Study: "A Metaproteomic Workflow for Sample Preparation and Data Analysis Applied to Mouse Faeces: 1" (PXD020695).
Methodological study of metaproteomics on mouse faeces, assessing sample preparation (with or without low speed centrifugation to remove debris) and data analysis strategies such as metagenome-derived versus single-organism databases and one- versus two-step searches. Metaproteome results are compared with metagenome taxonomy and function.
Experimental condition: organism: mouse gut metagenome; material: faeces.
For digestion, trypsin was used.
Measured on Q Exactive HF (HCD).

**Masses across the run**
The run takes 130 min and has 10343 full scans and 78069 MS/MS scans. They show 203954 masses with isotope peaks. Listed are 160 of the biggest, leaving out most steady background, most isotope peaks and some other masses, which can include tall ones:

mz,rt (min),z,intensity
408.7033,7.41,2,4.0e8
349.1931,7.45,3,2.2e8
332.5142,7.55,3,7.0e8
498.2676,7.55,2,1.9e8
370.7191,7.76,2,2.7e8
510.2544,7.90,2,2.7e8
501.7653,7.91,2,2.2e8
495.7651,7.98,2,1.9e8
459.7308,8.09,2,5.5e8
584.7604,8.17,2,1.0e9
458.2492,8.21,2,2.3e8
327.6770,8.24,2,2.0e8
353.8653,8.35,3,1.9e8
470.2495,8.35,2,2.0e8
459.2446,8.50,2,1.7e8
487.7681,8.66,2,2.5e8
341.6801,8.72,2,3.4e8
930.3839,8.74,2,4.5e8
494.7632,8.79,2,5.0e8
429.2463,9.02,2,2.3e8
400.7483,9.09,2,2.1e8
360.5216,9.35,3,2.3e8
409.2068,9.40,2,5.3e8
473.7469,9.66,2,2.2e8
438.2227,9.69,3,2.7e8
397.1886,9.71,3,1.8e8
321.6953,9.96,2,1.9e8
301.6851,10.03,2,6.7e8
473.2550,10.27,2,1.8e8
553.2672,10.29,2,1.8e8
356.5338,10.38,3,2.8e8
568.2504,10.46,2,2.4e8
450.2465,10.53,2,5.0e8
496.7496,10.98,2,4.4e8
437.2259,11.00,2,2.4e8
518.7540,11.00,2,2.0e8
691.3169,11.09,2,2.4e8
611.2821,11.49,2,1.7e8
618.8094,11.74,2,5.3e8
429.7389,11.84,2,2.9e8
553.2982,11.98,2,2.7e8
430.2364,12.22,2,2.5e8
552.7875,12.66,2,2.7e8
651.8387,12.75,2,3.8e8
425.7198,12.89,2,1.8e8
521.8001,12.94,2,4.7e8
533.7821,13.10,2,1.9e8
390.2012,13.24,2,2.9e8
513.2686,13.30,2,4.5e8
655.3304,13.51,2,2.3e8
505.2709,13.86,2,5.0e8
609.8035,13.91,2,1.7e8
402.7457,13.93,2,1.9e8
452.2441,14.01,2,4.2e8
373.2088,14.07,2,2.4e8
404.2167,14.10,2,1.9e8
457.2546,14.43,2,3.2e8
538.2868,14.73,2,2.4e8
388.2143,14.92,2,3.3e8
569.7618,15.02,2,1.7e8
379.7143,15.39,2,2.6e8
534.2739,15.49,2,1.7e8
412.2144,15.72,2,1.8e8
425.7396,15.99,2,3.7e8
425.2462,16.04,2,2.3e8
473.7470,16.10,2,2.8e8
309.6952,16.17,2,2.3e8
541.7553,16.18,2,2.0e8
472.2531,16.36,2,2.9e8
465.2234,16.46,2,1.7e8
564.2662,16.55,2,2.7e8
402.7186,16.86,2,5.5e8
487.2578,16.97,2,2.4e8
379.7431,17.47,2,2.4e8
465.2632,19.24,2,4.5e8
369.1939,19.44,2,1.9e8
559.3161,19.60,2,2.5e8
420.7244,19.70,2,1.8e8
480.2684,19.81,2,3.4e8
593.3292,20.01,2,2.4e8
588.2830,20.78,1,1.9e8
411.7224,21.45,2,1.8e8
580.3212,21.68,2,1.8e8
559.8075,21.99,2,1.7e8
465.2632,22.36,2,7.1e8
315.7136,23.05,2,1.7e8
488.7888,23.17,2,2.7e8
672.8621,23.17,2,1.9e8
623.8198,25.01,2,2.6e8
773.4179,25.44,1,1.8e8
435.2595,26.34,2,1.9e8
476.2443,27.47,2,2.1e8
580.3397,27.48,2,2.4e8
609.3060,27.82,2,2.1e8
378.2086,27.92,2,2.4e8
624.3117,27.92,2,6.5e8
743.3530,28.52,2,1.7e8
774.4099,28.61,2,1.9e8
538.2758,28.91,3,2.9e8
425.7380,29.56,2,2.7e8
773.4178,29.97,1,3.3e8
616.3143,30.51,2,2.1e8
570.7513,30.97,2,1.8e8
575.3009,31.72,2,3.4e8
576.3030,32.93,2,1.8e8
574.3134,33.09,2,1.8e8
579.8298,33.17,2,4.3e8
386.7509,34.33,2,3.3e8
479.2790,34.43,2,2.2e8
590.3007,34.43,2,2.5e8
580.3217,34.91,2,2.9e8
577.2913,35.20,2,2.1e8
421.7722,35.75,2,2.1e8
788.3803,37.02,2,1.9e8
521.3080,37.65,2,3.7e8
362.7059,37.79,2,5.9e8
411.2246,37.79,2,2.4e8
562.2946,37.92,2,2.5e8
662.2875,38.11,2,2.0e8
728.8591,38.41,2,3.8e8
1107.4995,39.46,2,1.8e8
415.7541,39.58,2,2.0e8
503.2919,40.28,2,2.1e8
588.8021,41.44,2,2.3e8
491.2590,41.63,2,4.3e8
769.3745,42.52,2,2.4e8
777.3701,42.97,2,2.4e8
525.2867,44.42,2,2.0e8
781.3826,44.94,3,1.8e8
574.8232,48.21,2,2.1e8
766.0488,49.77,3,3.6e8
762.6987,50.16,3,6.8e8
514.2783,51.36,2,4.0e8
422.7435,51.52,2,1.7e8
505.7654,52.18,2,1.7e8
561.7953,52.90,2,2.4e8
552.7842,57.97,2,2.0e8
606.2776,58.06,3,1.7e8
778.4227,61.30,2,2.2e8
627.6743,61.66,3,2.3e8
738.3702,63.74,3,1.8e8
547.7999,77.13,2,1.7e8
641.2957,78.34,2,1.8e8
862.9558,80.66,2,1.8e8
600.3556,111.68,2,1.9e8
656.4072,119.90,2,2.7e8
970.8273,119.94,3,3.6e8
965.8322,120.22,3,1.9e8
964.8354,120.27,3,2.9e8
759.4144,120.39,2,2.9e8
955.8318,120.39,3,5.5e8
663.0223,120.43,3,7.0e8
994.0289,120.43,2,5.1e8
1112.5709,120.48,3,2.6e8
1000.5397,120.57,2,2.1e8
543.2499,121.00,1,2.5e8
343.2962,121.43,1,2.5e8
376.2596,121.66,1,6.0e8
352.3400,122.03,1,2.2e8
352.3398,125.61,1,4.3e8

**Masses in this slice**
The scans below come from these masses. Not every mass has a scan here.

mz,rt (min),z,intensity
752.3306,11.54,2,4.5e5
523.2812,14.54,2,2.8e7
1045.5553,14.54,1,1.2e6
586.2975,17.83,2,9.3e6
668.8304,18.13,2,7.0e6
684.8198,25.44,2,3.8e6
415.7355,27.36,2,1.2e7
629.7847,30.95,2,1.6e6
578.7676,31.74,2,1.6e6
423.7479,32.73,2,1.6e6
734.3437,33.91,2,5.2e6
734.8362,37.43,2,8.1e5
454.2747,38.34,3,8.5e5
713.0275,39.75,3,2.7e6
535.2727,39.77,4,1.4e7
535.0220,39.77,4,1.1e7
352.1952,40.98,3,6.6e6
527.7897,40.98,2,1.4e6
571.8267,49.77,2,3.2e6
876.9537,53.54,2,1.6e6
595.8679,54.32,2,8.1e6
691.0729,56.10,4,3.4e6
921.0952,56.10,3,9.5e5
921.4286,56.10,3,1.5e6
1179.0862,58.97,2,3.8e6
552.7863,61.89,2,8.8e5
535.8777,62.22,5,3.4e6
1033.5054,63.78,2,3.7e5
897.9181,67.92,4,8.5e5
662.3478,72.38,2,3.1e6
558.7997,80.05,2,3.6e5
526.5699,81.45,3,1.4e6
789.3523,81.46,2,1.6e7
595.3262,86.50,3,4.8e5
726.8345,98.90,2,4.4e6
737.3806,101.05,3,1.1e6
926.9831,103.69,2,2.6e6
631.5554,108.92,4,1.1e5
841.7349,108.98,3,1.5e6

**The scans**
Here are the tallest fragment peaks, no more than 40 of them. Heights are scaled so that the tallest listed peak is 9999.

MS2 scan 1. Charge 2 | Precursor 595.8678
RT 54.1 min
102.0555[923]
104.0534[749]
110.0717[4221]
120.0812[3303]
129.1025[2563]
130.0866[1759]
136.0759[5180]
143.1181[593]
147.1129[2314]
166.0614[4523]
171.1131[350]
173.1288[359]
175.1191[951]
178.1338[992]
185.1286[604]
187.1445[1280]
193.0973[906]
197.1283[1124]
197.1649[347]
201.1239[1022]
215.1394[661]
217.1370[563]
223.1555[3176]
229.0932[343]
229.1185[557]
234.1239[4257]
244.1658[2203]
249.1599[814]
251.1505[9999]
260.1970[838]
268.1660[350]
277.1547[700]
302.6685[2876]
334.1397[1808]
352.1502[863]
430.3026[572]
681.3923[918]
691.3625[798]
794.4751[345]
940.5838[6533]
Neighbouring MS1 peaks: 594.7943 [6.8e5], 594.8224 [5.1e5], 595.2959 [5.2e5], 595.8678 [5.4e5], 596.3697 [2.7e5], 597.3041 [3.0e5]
Fragment annotation: 147.1129 is y1; 260.1970 is y2; 430.3026 is y4; 940.5838 is y9; 251.1505 is b2; 129.1025 is y1-H2O; 130.0866 is y1-NH3; 223.1555 is a2; 143.1181 is internal-IG-CO; 171.1131 is internal-IG; 110.0717 is Imm-H
Putative IDs: {"LHPSVNIGIIK": 0.45, "LHPSVNLGIIK": 0.45}

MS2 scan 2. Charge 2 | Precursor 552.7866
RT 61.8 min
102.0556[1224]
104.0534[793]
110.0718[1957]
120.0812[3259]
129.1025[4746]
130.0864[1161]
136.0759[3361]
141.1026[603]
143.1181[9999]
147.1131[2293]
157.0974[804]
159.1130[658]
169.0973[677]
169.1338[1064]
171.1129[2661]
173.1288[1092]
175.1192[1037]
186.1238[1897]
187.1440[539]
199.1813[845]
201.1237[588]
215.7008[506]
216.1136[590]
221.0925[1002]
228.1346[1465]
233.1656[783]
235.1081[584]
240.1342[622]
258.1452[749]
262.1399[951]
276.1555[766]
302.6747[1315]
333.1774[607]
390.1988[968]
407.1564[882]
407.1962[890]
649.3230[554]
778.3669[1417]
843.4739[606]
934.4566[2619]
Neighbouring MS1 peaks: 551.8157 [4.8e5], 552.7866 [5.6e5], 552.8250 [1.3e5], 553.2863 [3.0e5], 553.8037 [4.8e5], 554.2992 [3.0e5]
Fragment annotation: 147.1131 is y1; 276.1555 is y2; 407.1962 is y3; 649.3230 is y5; 778.3669 is y6; 934.4566 is y8; 171.1129 is b2; 228.1346 is b3; 129.1025 is y1-H2O; 130.0864 is y1-NH3; 258.1452 is y2-H2O; 143.1181 is a2; 157.0974 is internal-GV; 102.0556 is Imm-E; 104.0534 is Imm-M
Putative IDs: {"GIGVEELMEK": 0.99}

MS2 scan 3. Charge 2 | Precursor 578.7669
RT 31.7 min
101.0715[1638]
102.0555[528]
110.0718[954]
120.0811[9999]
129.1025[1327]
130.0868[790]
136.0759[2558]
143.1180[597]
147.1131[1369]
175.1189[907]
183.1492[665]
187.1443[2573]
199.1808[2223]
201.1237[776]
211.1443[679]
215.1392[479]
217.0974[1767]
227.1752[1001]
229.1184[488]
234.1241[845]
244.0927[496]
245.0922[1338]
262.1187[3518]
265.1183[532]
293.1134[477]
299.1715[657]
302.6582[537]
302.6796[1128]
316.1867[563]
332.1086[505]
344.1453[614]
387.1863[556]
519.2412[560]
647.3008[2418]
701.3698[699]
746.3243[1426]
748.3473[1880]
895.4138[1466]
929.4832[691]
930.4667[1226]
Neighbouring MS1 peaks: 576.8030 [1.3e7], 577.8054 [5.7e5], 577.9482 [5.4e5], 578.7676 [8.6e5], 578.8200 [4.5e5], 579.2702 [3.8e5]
Fragment annotation: 147.1131 is y1; 519.2412 is y4; 647.3008 is y6; 748.3473 is y7; 895.4138 is y8; 262.1187 is b2; 129.1025 is y1-H2O; 130.0868 is y1-NH3; 387.1863 is y3-NH3; 245.0922 is b2-NH3; 234.1241 is a2; 244.0927 is internal-DQ; 101.0715 is Imm-Q; 102.0555 is Imm-E; 120.0811 is Imm-F
Putative IDs: {"FNFTGADQEK": 0.99}

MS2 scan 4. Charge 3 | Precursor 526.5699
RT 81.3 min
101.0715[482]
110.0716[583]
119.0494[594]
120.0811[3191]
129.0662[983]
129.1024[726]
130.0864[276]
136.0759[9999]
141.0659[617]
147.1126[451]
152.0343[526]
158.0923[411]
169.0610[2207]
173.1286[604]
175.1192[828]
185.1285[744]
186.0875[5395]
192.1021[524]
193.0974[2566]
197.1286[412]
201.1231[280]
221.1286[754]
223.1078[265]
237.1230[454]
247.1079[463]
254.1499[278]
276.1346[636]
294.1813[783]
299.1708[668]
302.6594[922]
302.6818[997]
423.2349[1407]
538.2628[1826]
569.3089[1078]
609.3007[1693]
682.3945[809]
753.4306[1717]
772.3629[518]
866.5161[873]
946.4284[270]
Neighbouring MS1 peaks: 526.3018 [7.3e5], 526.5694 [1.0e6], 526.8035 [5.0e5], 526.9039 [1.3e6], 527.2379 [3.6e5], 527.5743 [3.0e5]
Fragment annotation: 175.1192 is y1; 423.2349 is y3; 538.2628 is y4; 609.3007 is y5; 772.3629 is y6; 946.4284 is y8; 158.0923 is y1-NH3; 193.0974 is a2; 120.0811 is Imm-F; 136.0759 is Imm-Y
Putative IDs: {"GYYTFSSYADTFR": 0.99}

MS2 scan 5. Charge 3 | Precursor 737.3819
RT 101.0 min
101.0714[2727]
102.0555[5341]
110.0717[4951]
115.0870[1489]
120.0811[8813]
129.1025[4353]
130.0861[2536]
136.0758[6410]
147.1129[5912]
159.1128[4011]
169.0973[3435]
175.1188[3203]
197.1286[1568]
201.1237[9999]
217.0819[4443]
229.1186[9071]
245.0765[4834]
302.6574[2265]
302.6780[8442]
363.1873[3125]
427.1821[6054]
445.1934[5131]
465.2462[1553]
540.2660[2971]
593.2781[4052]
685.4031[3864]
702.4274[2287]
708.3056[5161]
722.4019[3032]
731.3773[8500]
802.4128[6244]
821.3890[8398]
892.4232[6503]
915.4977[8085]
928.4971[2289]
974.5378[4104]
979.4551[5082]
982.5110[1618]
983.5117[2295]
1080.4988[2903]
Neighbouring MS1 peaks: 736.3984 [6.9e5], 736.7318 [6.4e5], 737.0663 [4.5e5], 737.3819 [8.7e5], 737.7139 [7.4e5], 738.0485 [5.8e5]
Fragment annotation: 147.1129 is y1; 363.1873 is y3; 593.2781 is y5; 708.3056 is y6; 821.3890 is y7; 892.4232 is y8; 979.4551 is y9; 1080.4988 is y10; 702.4274 is b6; 129.1025 is y1-H2O; 130.0861 is y1-NH3; 685.4031 is b6-NH3; 101.0714 is a1; 731.3773 is p-H2O^3+; 102.0555 is Imm-E; 110.0717 is Imm-H
Putative IDs: {"QPHILLLDEATSALDTESEK": 0.90}

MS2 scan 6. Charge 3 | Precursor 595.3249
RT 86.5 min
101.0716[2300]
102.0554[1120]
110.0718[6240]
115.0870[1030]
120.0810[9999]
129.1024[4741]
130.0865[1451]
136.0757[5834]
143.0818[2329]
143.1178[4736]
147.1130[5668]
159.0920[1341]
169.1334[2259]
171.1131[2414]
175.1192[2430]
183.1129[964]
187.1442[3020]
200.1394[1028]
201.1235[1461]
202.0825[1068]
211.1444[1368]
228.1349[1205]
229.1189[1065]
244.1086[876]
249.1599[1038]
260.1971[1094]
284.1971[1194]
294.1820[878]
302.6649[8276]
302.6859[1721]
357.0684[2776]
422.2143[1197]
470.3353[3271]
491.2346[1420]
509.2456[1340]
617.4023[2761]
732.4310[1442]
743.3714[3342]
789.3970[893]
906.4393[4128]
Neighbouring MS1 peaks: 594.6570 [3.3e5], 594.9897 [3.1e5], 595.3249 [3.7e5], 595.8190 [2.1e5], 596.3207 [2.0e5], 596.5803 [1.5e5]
Fragment annotation: 147.1130 is y1; 260.1971 is y2; 187.1442 is y3^2+; 470.3353 is y4; 617.4023 is y5; 422.2143 is b4; 509.2456 is b5; 129.1024 is y1-H2O; 130.0865 is y1-NH3; 491.2346 is b5-H2O; 302.6649 is b6-H2O^2+; 183.1129 is internal-LS-H2O; 200.1394 is internal-NL-CO; 201.1235 is internal-LS; 211.1444 is internal-PI; 228.1349 is internal-NL; 229.1189 is internal-ID; 110.0718 is Imm-H; 120.0810 is Imm-F
Putative IDs: {"HGNLSIDSDNLFPIIK isolated at M+1": 0.90}

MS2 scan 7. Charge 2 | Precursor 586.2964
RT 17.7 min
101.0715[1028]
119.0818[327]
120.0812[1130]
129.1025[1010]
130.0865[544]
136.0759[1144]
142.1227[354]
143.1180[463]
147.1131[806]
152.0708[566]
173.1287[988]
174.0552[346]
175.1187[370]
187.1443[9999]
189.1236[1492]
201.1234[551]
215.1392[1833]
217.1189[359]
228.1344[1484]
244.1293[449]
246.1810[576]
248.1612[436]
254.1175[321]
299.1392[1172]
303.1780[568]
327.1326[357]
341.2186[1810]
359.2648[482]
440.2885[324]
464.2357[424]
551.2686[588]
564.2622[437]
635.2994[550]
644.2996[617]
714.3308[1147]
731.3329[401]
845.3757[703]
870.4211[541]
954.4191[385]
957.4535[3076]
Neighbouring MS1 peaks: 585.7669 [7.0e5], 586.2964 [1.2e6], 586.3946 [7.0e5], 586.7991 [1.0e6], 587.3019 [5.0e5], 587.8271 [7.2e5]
Fragment annotation: 147.1131 is y1; 248.1612 is y2; 464.2357 is y4; 551.2686 is y5; 714.3308 is y6; 870.4211 is y8; 957.4535 is y9; 215.1392 is b2; 129.1025 is y1-H2O; 130.0865 is y1-NH3; 187.1443 is a2; 173.1287 is internal-IS-CO; 201.1234 is internal-IS; 244.1293 is internal-SGV; 136.0759 is Imm-Y
Putative IDs: {"TISGVYSSETK": 0.99}

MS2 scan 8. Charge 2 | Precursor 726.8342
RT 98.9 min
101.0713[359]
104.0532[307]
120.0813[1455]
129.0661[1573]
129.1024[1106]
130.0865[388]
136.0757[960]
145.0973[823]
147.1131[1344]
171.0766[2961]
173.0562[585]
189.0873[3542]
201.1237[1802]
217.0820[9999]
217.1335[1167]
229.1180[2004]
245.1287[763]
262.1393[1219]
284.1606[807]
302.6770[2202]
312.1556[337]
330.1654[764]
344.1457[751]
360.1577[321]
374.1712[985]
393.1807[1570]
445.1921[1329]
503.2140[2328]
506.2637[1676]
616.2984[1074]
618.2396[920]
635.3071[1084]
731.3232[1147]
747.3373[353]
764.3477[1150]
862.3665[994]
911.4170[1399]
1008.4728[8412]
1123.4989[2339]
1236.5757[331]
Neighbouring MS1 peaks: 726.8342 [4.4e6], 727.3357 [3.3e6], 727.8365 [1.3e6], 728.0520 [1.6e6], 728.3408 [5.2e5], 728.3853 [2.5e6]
Fragment annotation: 147.1131 is y1; 262.1393 is y2; 393.1807 is y3; 506.2637 is y4; 635.3071 is y5; 764.3477 is y6; 911.4170 is y7; 1008.4728 is y8; 1123.4989 is y9; 1236.5757 is y10; 217.0820 is b2; 330.1654 is b3; 445.1921 is b4; 129.1024 is y1-H2O; 130.0865 is y1-NH3; 312.1556 is b3-H2O; 189.0873 is a2; 201.1237 is internal-DI-CO; 217.1335 is internal-PF-CO; 229.1180 is internal-DI; 245.1287 is internal-PF; 344.1457 is internal-DID; 360.1577 is internal-DPF; 374.1712 is internal-PFE; 503.2140 is internal-PFEE; 616.2984 is internal-PFEEI; 747.3373 is internal-PFEEIM; 104.0532 is Imm-M; 120.0813 is Imm-F
Putative IDs: {"TDIDPFEEIMDK": 0.99}

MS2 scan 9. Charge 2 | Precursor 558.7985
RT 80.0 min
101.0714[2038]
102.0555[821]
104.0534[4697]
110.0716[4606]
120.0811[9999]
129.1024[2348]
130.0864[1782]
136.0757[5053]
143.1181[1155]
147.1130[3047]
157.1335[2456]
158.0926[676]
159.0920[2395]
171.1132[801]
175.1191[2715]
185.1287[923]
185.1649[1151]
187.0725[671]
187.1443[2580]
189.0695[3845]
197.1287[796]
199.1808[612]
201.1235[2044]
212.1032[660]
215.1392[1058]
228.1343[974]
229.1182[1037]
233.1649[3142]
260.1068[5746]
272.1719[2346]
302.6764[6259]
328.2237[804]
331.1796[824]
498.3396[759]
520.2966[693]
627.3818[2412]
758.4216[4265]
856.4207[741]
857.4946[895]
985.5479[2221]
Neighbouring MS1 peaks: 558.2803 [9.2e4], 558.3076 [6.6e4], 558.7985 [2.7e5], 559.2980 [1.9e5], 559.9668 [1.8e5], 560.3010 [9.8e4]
Fragment annotation: 175.1191 is y1; 272.1719 is y2; 498.3396 is y4; 627.3818 is y5; 758.4216 is y6; 857.4946 is y7; 985.5479 is y9; 189.0695 is b2; 260.1068 is b3; 158.0926 is y1-NH3; 228.1343 is internal-GAV; 102.0555 is Imm-E; 104.0534 is Imm-M
Putative IDs: {"MGAVMELIPR": 0.99}

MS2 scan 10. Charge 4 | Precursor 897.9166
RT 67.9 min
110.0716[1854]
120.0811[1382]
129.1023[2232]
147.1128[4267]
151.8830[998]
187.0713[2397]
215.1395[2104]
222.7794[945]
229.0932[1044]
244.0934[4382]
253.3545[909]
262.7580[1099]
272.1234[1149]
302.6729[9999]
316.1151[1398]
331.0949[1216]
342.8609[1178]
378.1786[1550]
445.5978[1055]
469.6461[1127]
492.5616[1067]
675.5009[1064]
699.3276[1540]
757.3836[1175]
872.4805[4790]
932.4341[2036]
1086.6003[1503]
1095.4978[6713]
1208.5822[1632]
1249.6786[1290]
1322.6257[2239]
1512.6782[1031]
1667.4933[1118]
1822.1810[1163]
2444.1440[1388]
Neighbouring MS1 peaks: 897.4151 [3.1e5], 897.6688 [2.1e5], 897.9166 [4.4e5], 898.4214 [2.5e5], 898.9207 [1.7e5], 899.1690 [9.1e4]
Fragment annotation: 147.1128 is y1; 872.4805 is y8; 1249.6786 is y11; 187.0713 is b2; 244.0934 is b3; 129.1023 is y1-H2O; 1322.6257 is y23-H2O^2+; 272.1234 is internal-PSS; 110.0716 is Imm-H
Putative IDs: {"ADGEGGINNPDDWEVRDGSESHYITPSSNNIIK isolated at M+2": 0.45, "ADGEGGIN(deam)NPDDWEVRDGSESHYITPSSNNIIK isolated at M+1": 0.05, "ADGEGGINN(deam)PDDWEVRDGSESHYITPSSNNIIK isolated at M+1": 0.05}

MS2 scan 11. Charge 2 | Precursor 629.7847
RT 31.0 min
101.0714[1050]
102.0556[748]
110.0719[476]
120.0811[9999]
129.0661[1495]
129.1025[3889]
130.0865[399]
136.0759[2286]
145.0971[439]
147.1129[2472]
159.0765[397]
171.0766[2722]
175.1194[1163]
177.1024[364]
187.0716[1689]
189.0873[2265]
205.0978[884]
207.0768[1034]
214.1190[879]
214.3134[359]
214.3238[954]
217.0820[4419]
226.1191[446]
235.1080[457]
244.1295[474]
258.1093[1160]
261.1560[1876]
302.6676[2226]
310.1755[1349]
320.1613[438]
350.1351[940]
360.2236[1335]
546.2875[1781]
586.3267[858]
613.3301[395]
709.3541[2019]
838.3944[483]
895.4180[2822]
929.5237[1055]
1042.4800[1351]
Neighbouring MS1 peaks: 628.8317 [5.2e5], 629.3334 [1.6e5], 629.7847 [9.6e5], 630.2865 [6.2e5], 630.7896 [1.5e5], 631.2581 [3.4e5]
Fragment annotation: 147.1129 is y1; 261.1560 is y2; 360.2236 is y3; 546.2875 is y5; 709.3541 is y6; 838.3944 is y7; 895.4180 is y8; 1042.4800 is y9; 217.0820 is b2; 129.1025 is y1-H2O; 130.0865 is y1-NH3; 244.1295 is y2-NH3; 189.0873 is a2; 159.0765 is internal-GE-CO; 177.1024 is internal-FG-CO; 187.0716 is internal-GE; 205.0978 is internal-FG; 214.1190 is internal-VN; 350.1351 is internal-GEY; 102.0556 is Imm-E; 120.0811 is Imm-F; 136.0759 is Imm-Y
Putative IDs: {"TDFGEYGEVNK": 0.99}

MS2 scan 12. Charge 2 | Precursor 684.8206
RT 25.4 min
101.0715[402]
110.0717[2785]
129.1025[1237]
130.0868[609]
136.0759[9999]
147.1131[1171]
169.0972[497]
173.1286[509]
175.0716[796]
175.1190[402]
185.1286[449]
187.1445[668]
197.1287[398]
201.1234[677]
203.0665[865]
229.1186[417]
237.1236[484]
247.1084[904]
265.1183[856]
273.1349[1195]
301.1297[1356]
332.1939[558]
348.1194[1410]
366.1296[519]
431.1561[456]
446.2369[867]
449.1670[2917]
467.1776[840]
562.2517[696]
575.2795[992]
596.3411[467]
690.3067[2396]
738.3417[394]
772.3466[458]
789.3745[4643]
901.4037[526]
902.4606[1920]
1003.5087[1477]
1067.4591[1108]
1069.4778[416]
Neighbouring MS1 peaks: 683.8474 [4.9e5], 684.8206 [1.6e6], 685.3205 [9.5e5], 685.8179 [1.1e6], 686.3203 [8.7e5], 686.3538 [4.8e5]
Fragment annotation: 147.1131 is y1; 332.1939 is y3; 446.2369 is y4; 575.2795 is y5; 690.3067 is y6; 789.3745 is y7; 902.4606 is y8; 1003.5087 is y9; 203.0665 is b2; 366.1296 is b3; 467.1776 is b4; 129.1025 is y1-H2O; 130.0868 is y1-NH3; 772.3466 is y7-NH3; 348.1194 is b3-H2O; 449.1670 is b4-H2O; 562.2517 is b5-H2O; 175.0716 is a2; 237.1236 is internal-YT-CO; 247.1084 is internal-YT-H2O; 265.1183 is internal-YT; 101.0715 is Imm-Q; 136.0759 is Imm-Y
Putative IDs: {"DSYTIVDENGQK": 0.99}

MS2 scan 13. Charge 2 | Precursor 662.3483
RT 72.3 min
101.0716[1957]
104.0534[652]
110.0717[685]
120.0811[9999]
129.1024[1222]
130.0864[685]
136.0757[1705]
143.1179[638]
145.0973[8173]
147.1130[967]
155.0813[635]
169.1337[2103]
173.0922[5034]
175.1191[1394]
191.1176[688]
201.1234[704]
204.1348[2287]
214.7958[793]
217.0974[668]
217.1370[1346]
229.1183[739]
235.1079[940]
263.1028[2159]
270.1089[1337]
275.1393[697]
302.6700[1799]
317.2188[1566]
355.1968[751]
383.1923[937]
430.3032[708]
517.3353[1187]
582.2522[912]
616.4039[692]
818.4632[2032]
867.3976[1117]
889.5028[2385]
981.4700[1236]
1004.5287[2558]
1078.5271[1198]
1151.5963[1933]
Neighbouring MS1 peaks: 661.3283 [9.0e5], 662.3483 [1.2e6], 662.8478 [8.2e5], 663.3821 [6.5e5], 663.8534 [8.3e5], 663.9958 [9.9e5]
Fragment annotation: 147.1130 is y1; 204.1348 is y2; 317.2188 is y3; 430.3032 is y4; 517.3353 is y5; 616.4039 is y6; 818.4632 is y8; 889.5028 is y9; 1004.5287 is y10; 1151.5963 is y11; 173.0922 is b2; 129.1024 is y1-H2O; 130.0864 is y1-NH3; 155.0813 is b2-H2O; 145.0973 is a2; 201.1234 is internal-SL; 235.1079 is internal-FD-CO; 263.1028 is internal-FD; 120.0811 is Imm-F
Putative IDs: {"TAFDASDVSLLGK": 0.99}

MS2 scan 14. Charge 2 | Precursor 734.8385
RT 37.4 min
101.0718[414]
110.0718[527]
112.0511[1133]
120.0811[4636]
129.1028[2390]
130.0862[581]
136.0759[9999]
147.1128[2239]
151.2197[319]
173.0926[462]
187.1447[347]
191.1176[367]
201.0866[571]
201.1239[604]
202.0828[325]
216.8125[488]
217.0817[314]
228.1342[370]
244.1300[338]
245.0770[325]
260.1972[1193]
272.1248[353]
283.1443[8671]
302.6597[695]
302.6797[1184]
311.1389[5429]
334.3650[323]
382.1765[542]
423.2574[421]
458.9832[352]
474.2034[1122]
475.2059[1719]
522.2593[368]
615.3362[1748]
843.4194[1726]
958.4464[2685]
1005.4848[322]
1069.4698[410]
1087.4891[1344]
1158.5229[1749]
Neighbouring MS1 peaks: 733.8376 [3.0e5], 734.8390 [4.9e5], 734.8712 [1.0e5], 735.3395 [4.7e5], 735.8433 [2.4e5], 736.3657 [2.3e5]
Fragment annotation: 147.1128 is y1; 260.1972 is y2; 615.3362 is y5; 843.4194 is y8; 958.4464 is y9; 1087.4891 is y10; 1158.5229 is y11; 311.1389 is b2; 382.1765 is b3; 129.1028 is y1-H2O; 130.0862 is y1-NH3; 1069.4698 is y10-H2O; 283.1443 is a2; 173.0926 is internal-AE-CO; 201.0866 is internal-AE; 217.0817 is internal-EN(deam)-CO; 245.0770 is internal-EN(deam); 120.0811 is Imm-F; 136.0759 is Imm-Y
Putative IDs: {"YFAEN(deam)GGNPEELK": 0.99}

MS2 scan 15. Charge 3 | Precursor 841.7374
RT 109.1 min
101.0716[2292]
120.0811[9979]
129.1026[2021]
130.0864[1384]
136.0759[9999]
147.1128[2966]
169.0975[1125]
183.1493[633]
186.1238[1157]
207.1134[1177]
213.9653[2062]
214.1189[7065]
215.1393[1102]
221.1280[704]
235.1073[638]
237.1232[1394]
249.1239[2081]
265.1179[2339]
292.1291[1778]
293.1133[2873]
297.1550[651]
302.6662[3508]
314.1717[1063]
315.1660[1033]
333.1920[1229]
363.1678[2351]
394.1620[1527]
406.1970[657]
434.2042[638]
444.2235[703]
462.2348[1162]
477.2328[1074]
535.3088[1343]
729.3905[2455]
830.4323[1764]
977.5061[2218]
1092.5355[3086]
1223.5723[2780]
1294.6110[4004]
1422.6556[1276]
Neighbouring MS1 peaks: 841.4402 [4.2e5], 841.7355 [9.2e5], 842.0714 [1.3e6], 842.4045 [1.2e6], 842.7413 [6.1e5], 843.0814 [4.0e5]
Fragment annotation: 147.1128 is y1; 535.3088 is y5; 729.3905 is y7; 830.4323 is y8; 977.5061 is y9; 1092.5355 is y10; 1223.5723 is y11; 1294.6110 is y12; 214.1189 is b3; 462.2348 is b5; 129.1026 is y1-H2O; 130.0864 is y1-NH3; 444.2235 is b5-H2O; 186.1238 is a3; 207.1134 is internal-AY-CO; 221.1280 is internal-FT-CO; 235.1073 is internal-AY; 237.1232 is internal-TY-CO; 249.1239 is internal-FT; 265.1179 is internal-TY; 292.1291 is internal-YQ; 293.1133 is internal-YE; 314.1717 is internal-EIA; 363.1678 is internal-AYQ; 394.1620 is internal-TYE; 406.1970 is internal-YEI; 434.2042 is internal-AYQA; 477.2328 is internal-YEIA; 101.0716 is Imm-Q; 120.0811 is Imm-F; 136.0759 is Imm-Y
Putative IDs: {"GGVFTYEIAYQAMDFTGHTSTVK": 0.98}

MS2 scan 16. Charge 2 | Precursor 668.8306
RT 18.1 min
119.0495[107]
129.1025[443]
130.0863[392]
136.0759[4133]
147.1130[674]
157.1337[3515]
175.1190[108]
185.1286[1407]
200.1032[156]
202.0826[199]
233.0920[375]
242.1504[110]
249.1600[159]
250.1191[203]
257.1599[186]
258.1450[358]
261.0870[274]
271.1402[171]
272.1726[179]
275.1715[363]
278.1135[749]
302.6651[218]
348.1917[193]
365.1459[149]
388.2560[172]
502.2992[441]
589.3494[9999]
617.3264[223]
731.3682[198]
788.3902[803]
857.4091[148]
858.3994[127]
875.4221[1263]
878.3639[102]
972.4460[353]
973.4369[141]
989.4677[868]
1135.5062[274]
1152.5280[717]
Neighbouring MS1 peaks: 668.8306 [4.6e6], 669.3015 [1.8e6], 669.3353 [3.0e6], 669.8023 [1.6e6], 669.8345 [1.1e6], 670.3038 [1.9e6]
Fragment annotation: 147.1130 is y1; 275.1715 is y2; 388.2560 is y3; 502.2992 is y4; 617.3264 is y5; 731.3682 is y6; 788.3902 is y7; 875.4221 is y8; 989.4677 is y9; 1152.5280 is y10; 185.1286 is b2; 348.1917 is b3; 129.1025 is y1-H2O; 130.0863 is y1-NH3; 257.1599 is y2-H2O; 258.1450 is y2-NH3; 857.4091 is y8-H2O; 858.3994 is y8-NH3; 972.4460 is y9-NH3; 1135.5062 is y10-NH3; 157.1337 is a2; 202.0826 is internal-NS; 242.1504 is internal-LQ; 250.1191 is internal-YN-CO; 278.1135 is internal-YN; 365.1459 is internal-YNS; 136.0759 is Imm-Y
Putative IDs: {"AIYNSGNDNLQK": 0.99}

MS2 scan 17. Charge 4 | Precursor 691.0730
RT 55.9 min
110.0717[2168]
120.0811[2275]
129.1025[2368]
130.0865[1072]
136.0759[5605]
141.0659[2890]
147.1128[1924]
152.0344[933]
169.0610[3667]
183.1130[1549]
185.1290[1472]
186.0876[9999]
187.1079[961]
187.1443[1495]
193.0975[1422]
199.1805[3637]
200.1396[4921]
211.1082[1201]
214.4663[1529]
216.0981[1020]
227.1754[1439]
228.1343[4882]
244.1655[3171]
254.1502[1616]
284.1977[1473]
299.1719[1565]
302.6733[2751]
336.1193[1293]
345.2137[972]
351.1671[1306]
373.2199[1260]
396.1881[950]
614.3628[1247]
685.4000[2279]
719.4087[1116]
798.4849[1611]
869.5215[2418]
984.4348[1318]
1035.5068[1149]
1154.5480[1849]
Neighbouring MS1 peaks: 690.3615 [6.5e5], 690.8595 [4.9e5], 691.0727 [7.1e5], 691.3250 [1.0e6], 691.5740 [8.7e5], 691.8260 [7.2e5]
Fragment annotation: 147.1128 is y1; 244.1655 is y2; 345.2137 is y3; 719.4087 is y6; 1035.5068 is y9; 186.0876 is b2; 299.1719 is b3; 129.1025 is y1-H2O; 130.0865 is y1-NH3; 169.0610 is b2-NH3; 396.1881 is b4-NH3; 200.1396 is internal-NL-CO; 216.0981 is internal-NT; 228.1343 is internal-NL; 336.1193 is internal-GYD; 110.0717 is Imm-H; 120.0811 is Imm-F; 136.0759 is Imm-Y
Putative IDs: {"ANLNLGYDYQHGENHSNDFINTPK": 0.90}

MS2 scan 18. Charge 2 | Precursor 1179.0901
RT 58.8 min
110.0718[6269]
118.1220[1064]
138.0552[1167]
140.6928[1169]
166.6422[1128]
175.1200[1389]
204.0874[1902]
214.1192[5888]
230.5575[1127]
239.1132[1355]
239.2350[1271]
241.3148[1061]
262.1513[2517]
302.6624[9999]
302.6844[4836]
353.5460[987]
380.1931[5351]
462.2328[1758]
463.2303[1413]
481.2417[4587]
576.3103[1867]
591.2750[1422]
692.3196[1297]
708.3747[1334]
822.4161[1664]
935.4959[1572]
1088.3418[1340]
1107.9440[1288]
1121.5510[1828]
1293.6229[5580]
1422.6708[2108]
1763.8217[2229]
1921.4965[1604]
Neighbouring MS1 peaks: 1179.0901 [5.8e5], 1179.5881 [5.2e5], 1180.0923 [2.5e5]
Fragment annotation: 175.1200 is y1; 262.1513 is y2; 462.2328 is y4; 380.1931 is b3; 481.2417 is b4; 708.3747 is b6; 822.4161 is b7; 935.4959 is b8; 463.2303 is b4-H2O; 576.3103 is b5-H2O; 110.0718 is Imm-H
Putative IDs: {"LEHTINNLDNVVENTTSAESR isolated at M+1": 0.70, "LEHTINNLDN(deam)VVENTTSAESR": 0.10, "LEHTINNLDNVVEN(deam)TTSAESR": 0.05}

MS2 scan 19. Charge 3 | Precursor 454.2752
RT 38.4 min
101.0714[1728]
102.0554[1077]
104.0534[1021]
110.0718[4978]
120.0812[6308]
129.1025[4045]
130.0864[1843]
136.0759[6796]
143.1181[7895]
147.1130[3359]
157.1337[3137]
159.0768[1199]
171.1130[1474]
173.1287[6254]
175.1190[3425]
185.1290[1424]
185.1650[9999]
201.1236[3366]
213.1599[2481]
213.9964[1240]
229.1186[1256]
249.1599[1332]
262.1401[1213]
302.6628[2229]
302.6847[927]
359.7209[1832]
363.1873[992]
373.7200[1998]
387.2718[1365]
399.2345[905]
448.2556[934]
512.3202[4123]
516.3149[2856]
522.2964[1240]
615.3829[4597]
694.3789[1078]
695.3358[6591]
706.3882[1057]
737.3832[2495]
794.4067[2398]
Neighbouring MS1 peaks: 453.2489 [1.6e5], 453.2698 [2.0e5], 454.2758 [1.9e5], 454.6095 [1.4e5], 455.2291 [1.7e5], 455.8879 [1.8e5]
Fragment annotation: 175.1190 is y1; 387.2718 is y3; 516.3149 is y4; 615.3829 is y5; 399.2345 is b3; 512.3202 is b4; 373.7200 is b6^2+; 102.0554 is Imm-E; 110.0718 is Imm-H
Putative IDs: {"LREIPHVEIVR": 0.99}

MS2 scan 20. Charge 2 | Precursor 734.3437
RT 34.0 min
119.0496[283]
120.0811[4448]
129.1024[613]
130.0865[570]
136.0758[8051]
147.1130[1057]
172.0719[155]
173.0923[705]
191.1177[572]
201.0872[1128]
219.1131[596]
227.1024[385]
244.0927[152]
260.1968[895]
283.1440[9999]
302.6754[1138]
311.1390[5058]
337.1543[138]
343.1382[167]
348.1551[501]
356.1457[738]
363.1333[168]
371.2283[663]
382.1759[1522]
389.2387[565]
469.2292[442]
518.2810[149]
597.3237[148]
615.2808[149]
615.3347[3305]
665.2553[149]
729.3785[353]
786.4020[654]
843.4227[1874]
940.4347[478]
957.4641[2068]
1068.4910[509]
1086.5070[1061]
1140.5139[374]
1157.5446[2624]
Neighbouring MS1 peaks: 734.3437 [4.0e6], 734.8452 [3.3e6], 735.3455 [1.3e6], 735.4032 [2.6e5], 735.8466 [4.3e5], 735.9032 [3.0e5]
Against scan 14, the neutral mass is about 0.99 Da lighter. The peaks in common include scan 14's b2, b3, y1, y2, y5 and y8. Shifted by that mass: scan 14's y9 to 957.4641, y10 to 1086.5070, y11 to 1157.5446.
Fragment annotation: 147.1130 is y1; 260.1968 is y2; 389.2387 is y3; 518.2810 is y4; 615.3347 is y5; 729.3785 is y6; 786.4020 is y7; 843.4227 is y8; 957.4641 is y9; 1086.5070 is y10; 1157.5446 is y11; 311.1390 is b2; 382.1759 is b3; 129.1024 is y1-H2O; 130.0865 is y1-NH3; 371.2283 is y3-H2O; 597.3237 is y5-H2O; 940.4347 is y9-NH3; 1068.4910 is y10-H2O; 1140.5139 is y11-NH3; 665.2553 is b6-NH3; 283.1440 is a2; 172.0719 is internal-NG; 173.0923 is internal-AE-CO; 191.1177 is internal-FA-CO; 201.0872 is internal-AE; 219.1131 is internal-FA; 227.1024 is internal-PE; 244.0927 is internal-EN; 343.1382 is internal-NGGN; 348.1551 is internal-FAE; 356.1457 is internal-PEE; 469.2292 is internal-PEEL; 120.0811 is Imm-F; 136.0758 is Imm-Y
Putative IDs: {"YFAENGGNPEELK": 0.99}

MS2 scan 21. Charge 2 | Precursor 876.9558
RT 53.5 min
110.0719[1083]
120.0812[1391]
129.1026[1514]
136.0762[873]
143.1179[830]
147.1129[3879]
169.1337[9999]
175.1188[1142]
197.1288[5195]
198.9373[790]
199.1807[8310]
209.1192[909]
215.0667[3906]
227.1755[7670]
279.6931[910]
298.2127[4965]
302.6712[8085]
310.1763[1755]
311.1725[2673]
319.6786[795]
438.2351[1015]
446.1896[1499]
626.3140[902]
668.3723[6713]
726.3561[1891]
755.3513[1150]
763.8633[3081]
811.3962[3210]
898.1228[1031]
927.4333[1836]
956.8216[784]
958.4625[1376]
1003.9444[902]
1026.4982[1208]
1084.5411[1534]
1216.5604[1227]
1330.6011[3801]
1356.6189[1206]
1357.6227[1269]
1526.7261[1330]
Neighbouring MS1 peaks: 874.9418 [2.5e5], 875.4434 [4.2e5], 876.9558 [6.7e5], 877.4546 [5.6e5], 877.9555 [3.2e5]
Fragment annotation: 147.1129 is y1; 310.1763 is y2; 438.2351 is y3; 626.3140 is y5; 811.3962 is y7; 958.4625 is y8; 1216.5604 is y11; 1330.6011 is y12; 1526.7261 is y14; 763.8633 is y14^2+; 227.1755 is b2; 129.1026 is y1-H2O; 755.3513 is y14-NH3^2+; 199.1807 is a2; 311.1725 is internal-PVN; 120.0812 is Imm-F; 136.0762 is Imm-Y
Putative IDs: {"LLPVNNGSFNASTQYK": 0.98}

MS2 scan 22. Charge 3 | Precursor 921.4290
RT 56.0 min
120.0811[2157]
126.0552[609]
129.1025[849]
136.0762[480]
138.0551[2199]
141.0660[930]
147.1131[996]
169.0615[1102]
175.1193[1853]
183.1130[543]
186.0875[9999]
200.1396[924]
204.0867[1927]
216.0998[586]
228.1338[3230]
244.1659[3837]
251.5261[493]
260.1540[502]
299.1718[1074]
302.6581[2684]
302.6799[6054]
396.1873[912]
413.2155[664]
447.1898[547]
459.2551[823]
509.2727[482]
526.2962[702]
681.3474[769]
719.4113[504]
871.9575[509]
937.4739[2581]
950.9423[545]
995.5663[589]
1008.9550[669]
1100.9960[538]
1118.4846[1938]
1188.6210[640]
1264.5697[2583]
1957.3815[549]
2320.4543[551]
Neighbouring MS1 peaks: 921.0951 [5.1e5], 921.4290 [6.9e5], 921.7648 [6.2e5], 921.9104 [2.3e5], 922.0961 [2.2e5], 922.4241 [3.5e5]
Fragment annotation: 147.1131 is y1; 244.1659 is y2; 459.2551 is y4; 719.4113 is y6; 950.9423 is y16^2+; 1118.4846 is y19^2+; 186.0875 is b2; 299.1718 is b3; 413.2155 is b4; 526.2962 is b5; 129.1025 is y1-H2O; 169.0615 is b2-NH3; 396.1873 is b4-NH3; 509.2727 is b5-NH3; 200.1396 is internal-NL-CO; 216.0998 is internal-NT; 228.1338 is internal-NL; 120.0811 is Imm-F; 136.0762 is Imm-Y
Putative IDs: {"ANLNLGYDYQHGENHSNDFINTPK isolated at M+1": 0.90}

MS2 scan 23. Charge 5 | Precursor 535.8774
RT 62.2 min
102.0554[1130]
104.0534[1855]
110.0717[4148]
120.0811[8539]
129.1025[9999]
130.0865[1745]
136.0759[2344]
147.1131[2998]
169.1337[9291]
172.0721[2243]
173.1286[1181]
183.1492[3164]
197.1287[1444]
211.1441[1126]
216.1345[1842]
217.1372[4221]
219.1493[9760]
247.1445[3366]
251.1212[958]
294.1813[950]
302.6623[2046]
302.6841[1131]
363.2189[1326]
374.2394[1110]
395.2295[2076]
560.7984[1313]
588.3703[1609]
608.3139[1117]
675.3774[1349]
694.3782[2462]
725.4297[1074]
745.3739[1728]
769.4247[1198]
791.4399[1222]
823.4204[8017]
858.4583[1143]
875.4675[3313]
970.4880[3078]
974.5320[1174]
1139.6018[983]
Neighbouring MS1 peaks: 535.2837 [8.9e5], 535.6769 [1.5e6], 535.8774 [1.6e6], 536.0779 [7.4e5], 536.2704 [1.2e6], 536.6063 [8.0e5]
Fragment annotation: 147.1131 is y1; 374.2394 is y3; 588.3703 is y5; 725.4297 is y6; 363.2189 is y6^2+; 1139.6018 is y10; 675.3774 is y12^2+; 129.1025 is y1-H2O; 130.0865 is y1-NH3; 217.1372 is a2; 102.0554 is Imm-E; 104.0534 is Imm-M; 110.0717 is Imm-H
Putative IDs: {"IMENGHEDLASKPIADDIHTLNLK isolated at M+1": 0.65, "IMEN(deam)GHEDLASKPIADDIHTLNLK": 0.25}

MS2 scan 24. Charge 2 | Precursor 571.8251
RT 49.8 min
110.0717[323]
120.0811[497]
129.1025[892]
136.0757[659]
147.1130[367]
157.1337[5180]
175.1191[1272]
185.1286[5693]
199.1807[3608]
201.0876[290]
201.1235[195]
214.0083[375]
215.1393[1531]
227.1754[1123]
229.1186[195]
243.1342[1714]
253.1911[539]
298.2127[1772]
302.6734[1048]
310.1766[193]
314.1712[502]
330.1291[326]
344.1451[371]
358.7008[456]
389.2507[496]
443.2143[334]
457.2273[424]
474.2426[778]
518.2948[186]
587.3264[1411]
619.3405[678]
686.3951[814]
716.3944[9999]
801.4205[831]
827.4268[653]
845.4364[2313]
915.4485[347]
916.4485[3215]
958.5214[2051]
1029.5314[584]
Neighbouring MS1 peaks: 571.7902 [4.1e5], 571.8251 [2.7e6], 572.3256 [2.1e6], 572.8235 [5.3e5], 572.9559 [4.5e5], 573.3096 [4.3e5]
Fragment annotation: 175.1191 is y1; 389.2507 is y3; 518.2948 is y4; 619.3405 is y5; 310.1766 is y5^2+; 716.3944 is y6; 358.7008 is y6^2+; 845.4364 is y7; 958.5214 is y8; 185.1286 is b2; 298.2127 is b3; 827.4268 is y7-H2O; 157.1337 is a2; 199.1807 is internal-LL-CO; 215.1393 is internal-TL; 227.1754 is internal-LL; 243.1342 is internal-LE
Putative IDs: {"ALLEPTETLR": 0.99}

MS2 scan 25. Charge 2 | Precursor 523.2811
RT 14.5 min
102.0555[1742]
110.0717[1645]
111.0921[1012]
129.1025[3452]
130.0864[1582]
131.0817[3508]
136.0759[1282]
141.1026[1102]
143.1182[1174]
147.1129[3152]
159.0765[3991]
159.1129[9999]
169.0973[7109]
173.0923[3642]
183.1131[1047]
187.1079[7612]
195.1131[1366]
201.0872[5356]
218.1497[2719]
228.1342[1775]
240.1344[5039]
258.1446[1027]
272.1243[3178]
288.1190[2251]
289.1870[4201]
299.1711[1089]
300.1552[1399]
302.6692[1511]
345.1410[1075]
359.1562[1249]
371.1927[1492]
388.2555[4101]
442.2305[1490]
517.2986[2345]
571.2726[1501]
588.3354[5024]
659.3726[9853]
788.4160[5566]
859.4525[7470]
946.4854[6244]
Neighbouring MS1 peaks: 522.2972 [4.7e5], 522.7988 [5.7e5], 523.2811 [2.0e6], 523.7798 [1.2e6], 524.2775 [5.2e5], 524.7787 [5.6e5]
Fragment annotation: 147.1129 is y1; 218.1497 is y2; 289.1870 is y3; 388.2555 is y4; 517.2986 is y5; 588.3354 is y6; 659.3726 is y7; 788.4160 is y8; 859.4525 is y9; 946.4854 is y10; 187.1079 is b2; 258.1446 is b3; 129.1025 is y1-H2O; 130.0864 is y1-NH3; 169.0973 is b2-H2O; 240.1344 is b3-H2O; 159.1129 is a2; 131.0817 is internal-SA-CO; 159.0765 is internal-SA; 173.0923 is internal-AE-CO; 201.0872 is internal-AE; 272.1243 is internal-AEA; 288.1190 is internal-SAE; 300.1552 is internal-AEV; 359.1562 is internal-SAEA; 371.1927 is internal-AAEV; 102.0555 is Imm-E
Putative IDs: {"VSAEAAEVAAK": 0.99}

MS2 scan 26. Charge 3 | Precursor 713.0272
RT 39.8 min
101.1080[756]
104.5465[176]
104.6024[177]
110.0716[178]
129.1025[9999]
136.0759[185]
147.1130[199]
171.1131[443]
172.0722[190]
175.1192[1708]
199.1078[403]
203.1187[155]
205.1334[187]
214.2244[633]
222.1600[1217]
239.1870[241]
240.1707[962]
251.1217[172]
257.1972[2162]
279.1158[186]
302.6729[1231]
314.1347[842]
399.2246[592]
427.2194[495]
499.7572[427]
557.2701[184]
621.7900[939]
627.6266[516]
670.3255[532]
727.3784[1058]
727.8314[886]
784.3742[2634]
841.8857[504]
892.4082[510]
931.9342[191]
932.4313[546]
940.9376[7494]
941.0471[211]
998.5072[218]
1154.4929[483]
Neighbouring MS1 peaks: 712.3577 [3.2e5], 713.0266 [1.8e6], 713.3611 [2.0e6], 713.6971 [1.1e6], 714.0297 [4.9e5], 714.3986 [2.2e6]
Fragment annotation: 175.1192 is y1; 727.3784 is y5; 998.5072 is y7; 499.7572 is y7^2+; 557.2701 is y8^2+; 621.7900 is y9^2+; 727.8314 is y11^2+; 784.3742 is y12^2+; 841.8857 is y13^2+; 892.4082 is y14^2+; 940.9376 is y15^2+; 627.6266 is y15^3+; 670.3255 is y16^3+; 257.1972 is b2; 129.1025 is b2^2+; 931.9342 is y15-H2O^2+; 932.4313 is y15-NH3^2+; 239.1870 is b2-H2O; 240.1707 is b2-NH3; 101.1080 is a1; 171.1131 is internal-PT-CO; 199.1078 is internal-PT; 314.1347 is internal-PTD; 427.2194 is internal-PTDI; 136.0759 is Imm-Y
Putative IDs: {"KKPTDIPDEDRDFYLER": 0.99}

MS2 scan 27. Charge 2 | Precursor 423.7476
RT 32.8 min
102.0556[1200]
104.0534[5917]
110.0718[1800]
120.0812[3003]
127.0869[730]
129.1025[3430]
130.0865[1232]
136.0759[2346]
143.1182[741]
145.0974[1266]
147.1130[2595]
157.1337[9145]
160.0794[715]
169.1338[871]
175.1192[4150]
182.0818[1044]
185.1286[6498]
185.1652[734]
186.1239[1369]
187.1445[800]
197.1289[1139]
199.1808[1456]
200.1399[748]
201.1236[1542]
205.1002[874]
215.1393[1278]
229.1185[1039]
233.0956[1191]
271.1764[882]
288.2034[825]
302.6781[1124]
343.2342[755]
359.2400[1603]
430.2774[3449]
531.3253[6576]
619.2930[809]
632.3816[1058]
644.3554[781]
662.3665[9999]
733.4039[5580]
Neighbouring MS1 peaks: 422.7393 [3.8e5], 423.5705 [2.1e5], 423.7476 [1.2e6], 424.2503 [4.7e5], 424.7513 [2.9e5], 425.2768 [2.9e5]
Fragment annotation: 175.1192 is y1; 288.2034 is y2; 359.2400 is y3; 430.2774 is y4; 531.3253 is y5; 662.3665 is y6; 733.4039 is y7; 185.1286 is b2; 271.1764 is y2-NH3; 644.3554 is y6-H2O; 157.1337 is a2; 205.1002 is internal-MT-CO; 233.0956 is internal-MT; 104.0534 is Imm-M
Putative IDs: {"LAMTAAIR": 0.99}

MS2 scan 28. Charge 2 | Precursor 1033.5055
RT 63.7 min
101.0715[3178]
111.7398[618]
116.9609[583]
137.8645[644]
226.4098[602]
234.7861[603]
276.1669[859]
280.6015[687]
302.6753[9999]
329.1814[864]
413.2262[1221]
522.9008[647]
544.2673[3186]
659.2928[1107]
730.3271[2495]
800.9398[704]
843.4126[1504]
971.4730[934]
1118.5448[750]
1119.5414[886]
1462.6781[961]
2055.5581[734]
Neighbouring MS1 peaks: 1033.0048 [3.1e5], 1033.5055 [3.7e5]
Fragment annotation: 276.1669 is y2; 413.2262 is y3; 544.2673 is y4; 659.2928 is y5; 730.3271 is y6; 843.4126 is y7; 971.4730 is y8; 1118.5448 is y9; 329.1814 is b3; 101.0715 is Imm-Q; 1119.5414 is y9 iso1
Putative IDs: {"LSQFQNTQFQLADMHTR isolated at M+1": 0.85, "LSQFQN(deam)TQFQLADMHTR": 0.10}

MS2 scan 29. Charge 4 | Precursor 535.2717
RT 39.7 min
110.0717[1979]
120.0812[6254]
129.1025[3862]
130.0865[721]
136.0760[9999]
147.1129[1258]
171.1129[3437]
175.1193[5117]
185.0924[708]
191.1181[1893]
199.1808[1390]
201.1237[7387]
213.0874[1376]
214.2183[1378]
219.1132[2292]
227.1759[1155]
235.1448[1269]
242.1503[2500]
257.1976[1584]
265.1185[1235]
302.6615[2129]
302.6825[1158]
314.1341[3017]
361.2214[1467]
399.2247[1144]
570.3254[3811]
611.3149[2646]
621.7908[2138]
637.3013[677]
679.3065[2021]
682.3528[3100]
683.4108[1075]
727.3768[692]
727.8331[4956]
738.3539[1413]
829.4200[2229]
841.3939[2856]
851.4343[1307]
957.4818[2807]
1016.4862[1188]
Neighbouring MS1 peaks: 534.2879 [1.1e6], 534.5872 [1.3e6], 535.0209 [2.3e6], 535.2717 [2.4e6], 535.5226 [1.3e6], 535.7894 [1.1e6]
Fragment annotation: 175.1193 is y1; 727.3768 is y5; 621.7908 is y9^2+; 679.3065 is y10^2+; 727.8331 is y11^2+; 257.1976 is b2; 129.1025 is b2^2+; 570.3254 is b5; 683.4108 is b6; 185.0924 is internal-PD-CO; 213.0874 is internal-PD; 314.1341 is internal-PTD; 120.0812 is Imm-F; 136.0760 is Imm-Y
Putative IDs: {"KKPTDIPDEDRDFYLER isolated at M+1": 0.90}

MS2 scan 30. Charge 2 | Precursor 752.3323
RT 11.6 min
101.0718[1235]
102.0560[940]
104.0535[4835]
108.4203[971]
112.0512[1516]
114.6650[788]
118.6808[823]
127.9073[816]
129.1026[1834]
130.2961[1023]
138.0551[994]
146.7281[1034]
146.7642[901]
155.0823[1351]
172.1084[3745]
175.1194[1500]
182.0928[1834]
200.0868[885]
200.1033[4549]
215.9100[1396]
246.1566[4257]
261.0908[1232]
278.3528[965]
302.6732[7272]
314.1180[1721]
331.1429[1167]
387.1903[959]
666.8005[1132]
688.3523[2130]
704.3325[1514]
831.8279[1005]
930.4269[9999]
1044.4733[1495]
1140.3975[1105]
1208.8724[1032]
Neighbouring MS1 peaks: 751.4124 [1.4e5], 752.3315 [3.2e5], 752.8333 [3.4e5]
Fragment annotation: no assignments
Putative IDs: unidentified

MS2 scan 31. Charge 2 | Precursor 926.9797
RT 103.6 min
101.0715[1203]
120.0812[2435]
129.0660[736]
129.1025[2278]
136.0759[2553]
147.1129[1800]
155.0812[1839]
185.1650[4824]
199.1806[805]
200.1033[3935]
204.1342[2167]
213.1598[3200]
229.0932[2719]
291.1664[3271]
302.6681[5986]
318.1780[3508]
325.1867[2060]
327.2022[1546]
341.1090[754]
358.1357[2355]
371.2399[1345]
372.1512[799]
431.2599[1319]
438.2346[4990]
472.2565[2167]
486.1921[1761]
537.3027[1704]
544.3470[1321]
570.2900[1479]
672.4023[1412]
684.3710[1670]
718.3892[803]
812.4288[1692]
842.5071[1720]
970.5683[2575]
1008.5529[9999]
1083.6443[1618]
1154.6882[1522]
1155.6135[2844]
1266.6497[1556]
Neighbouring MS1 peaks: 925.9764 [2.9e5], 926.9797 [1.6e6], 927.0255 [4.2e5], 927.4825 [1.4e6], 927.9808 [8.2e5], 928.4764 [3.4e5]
Fragment annotation: 147.1129 is y1; 204.1342 is y2; 291.1664 is y3; 438.2346 is y4; 537.3027 is y5; 684.3710 is y6; 812.4288 is y7; 1008.5529 is y9; 1155.6135 is y10; 213.1598 is b2; 327.2022 is b3; 570.2900 is b5; 129.1025 is y1-H2O; 1266.6497 is y11-NH3; 185.1650 is a2; 229.0932 is internal-NN; 325.1867 is internal-PVQ; 358.1357 is internal-NNE; 372.1512 is internal-NEQ; 472.2565 is internal-QFPV; 486.1921 is internal-NNEQ; 718.3892 is internal-PVQFVF; 101.0715 is Imm-Q; 120.0812 is Imm-F
Putative IDs: {"IVNNEQFPVQFVFSGK": 0.75}

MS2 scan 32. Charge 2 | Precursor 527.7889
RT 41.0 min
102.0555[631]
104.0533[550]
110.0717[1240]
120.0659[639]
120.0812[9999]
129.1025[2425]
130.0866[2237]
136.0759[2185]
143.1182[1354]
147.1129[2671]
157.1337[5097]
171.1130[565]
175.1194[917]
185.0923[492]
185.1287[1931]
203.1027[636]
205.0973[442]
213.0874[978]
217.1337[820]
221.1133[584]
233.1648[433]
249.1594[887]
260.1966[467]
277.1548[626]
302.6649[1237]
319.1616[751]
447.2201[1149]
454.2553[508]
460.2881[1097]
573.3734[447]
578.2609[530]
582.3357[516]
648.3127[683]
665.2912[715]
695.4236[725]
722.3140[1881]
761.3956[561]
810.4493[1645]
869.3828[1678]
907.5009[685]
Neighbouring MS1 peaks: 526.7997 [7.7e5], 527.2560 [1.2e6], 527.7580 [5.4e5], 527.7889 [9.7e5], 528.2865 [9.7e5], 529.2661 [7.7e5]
Fragment annotation: 147.1129 is y1; 260.1966 is y2; 582.3357 is y5; 695.4236 is y6; 810.4493 is y7; 907.5009 is y8; 454.2553 is y8^2+; 129.1025 is y1-H2O; 130.0866 is y1-NH3; 217.1337 is a2; 157.1337 is internal-AI-CO; 185.0923 is internal-PD-CO; 185.1287 is internal-AI; 213.0874 is internal-PD; 648.3127 is internal-PDLNHA; 110.0717 is Imm-H; 120.0812 is Imm-F
Putative IDs: {"FPDLNHAIK": 0.99}

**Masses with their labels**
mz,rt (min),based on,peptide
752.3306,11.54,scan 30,unassigned
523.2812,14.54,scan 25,VSAEAAEVAAK
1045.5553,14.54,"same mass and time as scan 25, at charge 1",VSAEAAEVAAK
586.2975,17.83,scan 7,TISGVYSSETK
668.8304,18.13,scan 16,AIYNSGNDNLQK
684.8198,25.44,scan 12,DSYTIVDENGQK
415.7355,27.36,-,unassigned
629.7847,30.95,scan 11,TDFGEYGEVNK
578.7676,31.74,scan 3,FNFTGADQEK
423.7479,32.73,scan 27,LAMTAAIR
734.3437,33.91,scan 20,YFAENGGNPEELK
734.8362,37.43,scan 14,YFAEN(deam)GGNPEELK
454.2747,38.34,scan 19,LREIPHVEIVR
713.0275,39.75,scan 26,KKPTDIPDEDRDFYLER
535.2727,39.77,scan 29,KKPTDIPDEDRDFYLER isolated at M+1
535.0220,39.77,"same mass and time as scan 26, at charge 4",KKPTDIPDEDRDFYLER
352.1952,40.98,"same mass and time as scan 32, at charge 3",FPDLNHAIK
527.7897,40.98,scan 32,FPDLNHAIK
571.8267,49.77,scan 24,ALLEPTETLR
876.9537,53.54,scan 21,LLPVNNGSFNASTQYK
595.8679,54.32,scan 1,LHPSVNIGIIK (I or L uncertain)
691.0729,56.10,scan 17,ANLNLGYDYQHGENHSNDFINTPK
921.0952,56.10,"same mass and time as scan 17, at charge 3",ANLNLGYDYQHGENHSNDFINTPK
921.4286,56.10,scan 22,ANLNLGYDYQHGENHSNDFINTPK isolated at M+1
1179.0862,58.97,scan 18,LEHTINNLDNVVENTTSAESR isolated at M+1 (uncertain)
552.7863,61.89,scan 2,GIGVEELMEK
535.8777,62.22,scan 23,IMENGHEDLASKPIADDIHTLNLK isolated at M+1 (uncertain)
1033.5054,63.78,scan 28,LSQFQNTQFQLADMHTR isolated at M+1
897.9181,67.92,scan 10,ADGEGGINNPDDWEVRDGSESHYITPSSNNIIK isolated at M+2 (only a guess)
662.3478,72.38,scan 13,TAFDASDVSLLGK
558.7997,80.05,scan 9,MGAVMELIPR
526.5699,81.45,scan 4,GYYTFSSYADTFR
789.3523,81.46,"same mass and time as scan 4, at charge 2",GYYTFSSYADTFR
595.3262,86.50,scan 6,HGNLSIDSDNLFPIIK isolated at M+1
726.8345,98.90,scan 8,TDIDPFEEIMDK
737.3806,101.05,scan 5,QPHILLLDEATSALDTESEK
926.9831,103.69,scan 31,IVNNEQFPVQFVFSGK (uncertain)
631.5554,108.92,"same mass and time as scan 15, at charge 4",GGVFTYEIAYQAMDFTGHTSTVK
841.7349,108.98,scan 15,GGVFTYEIAYQAMDFTGHTSTVK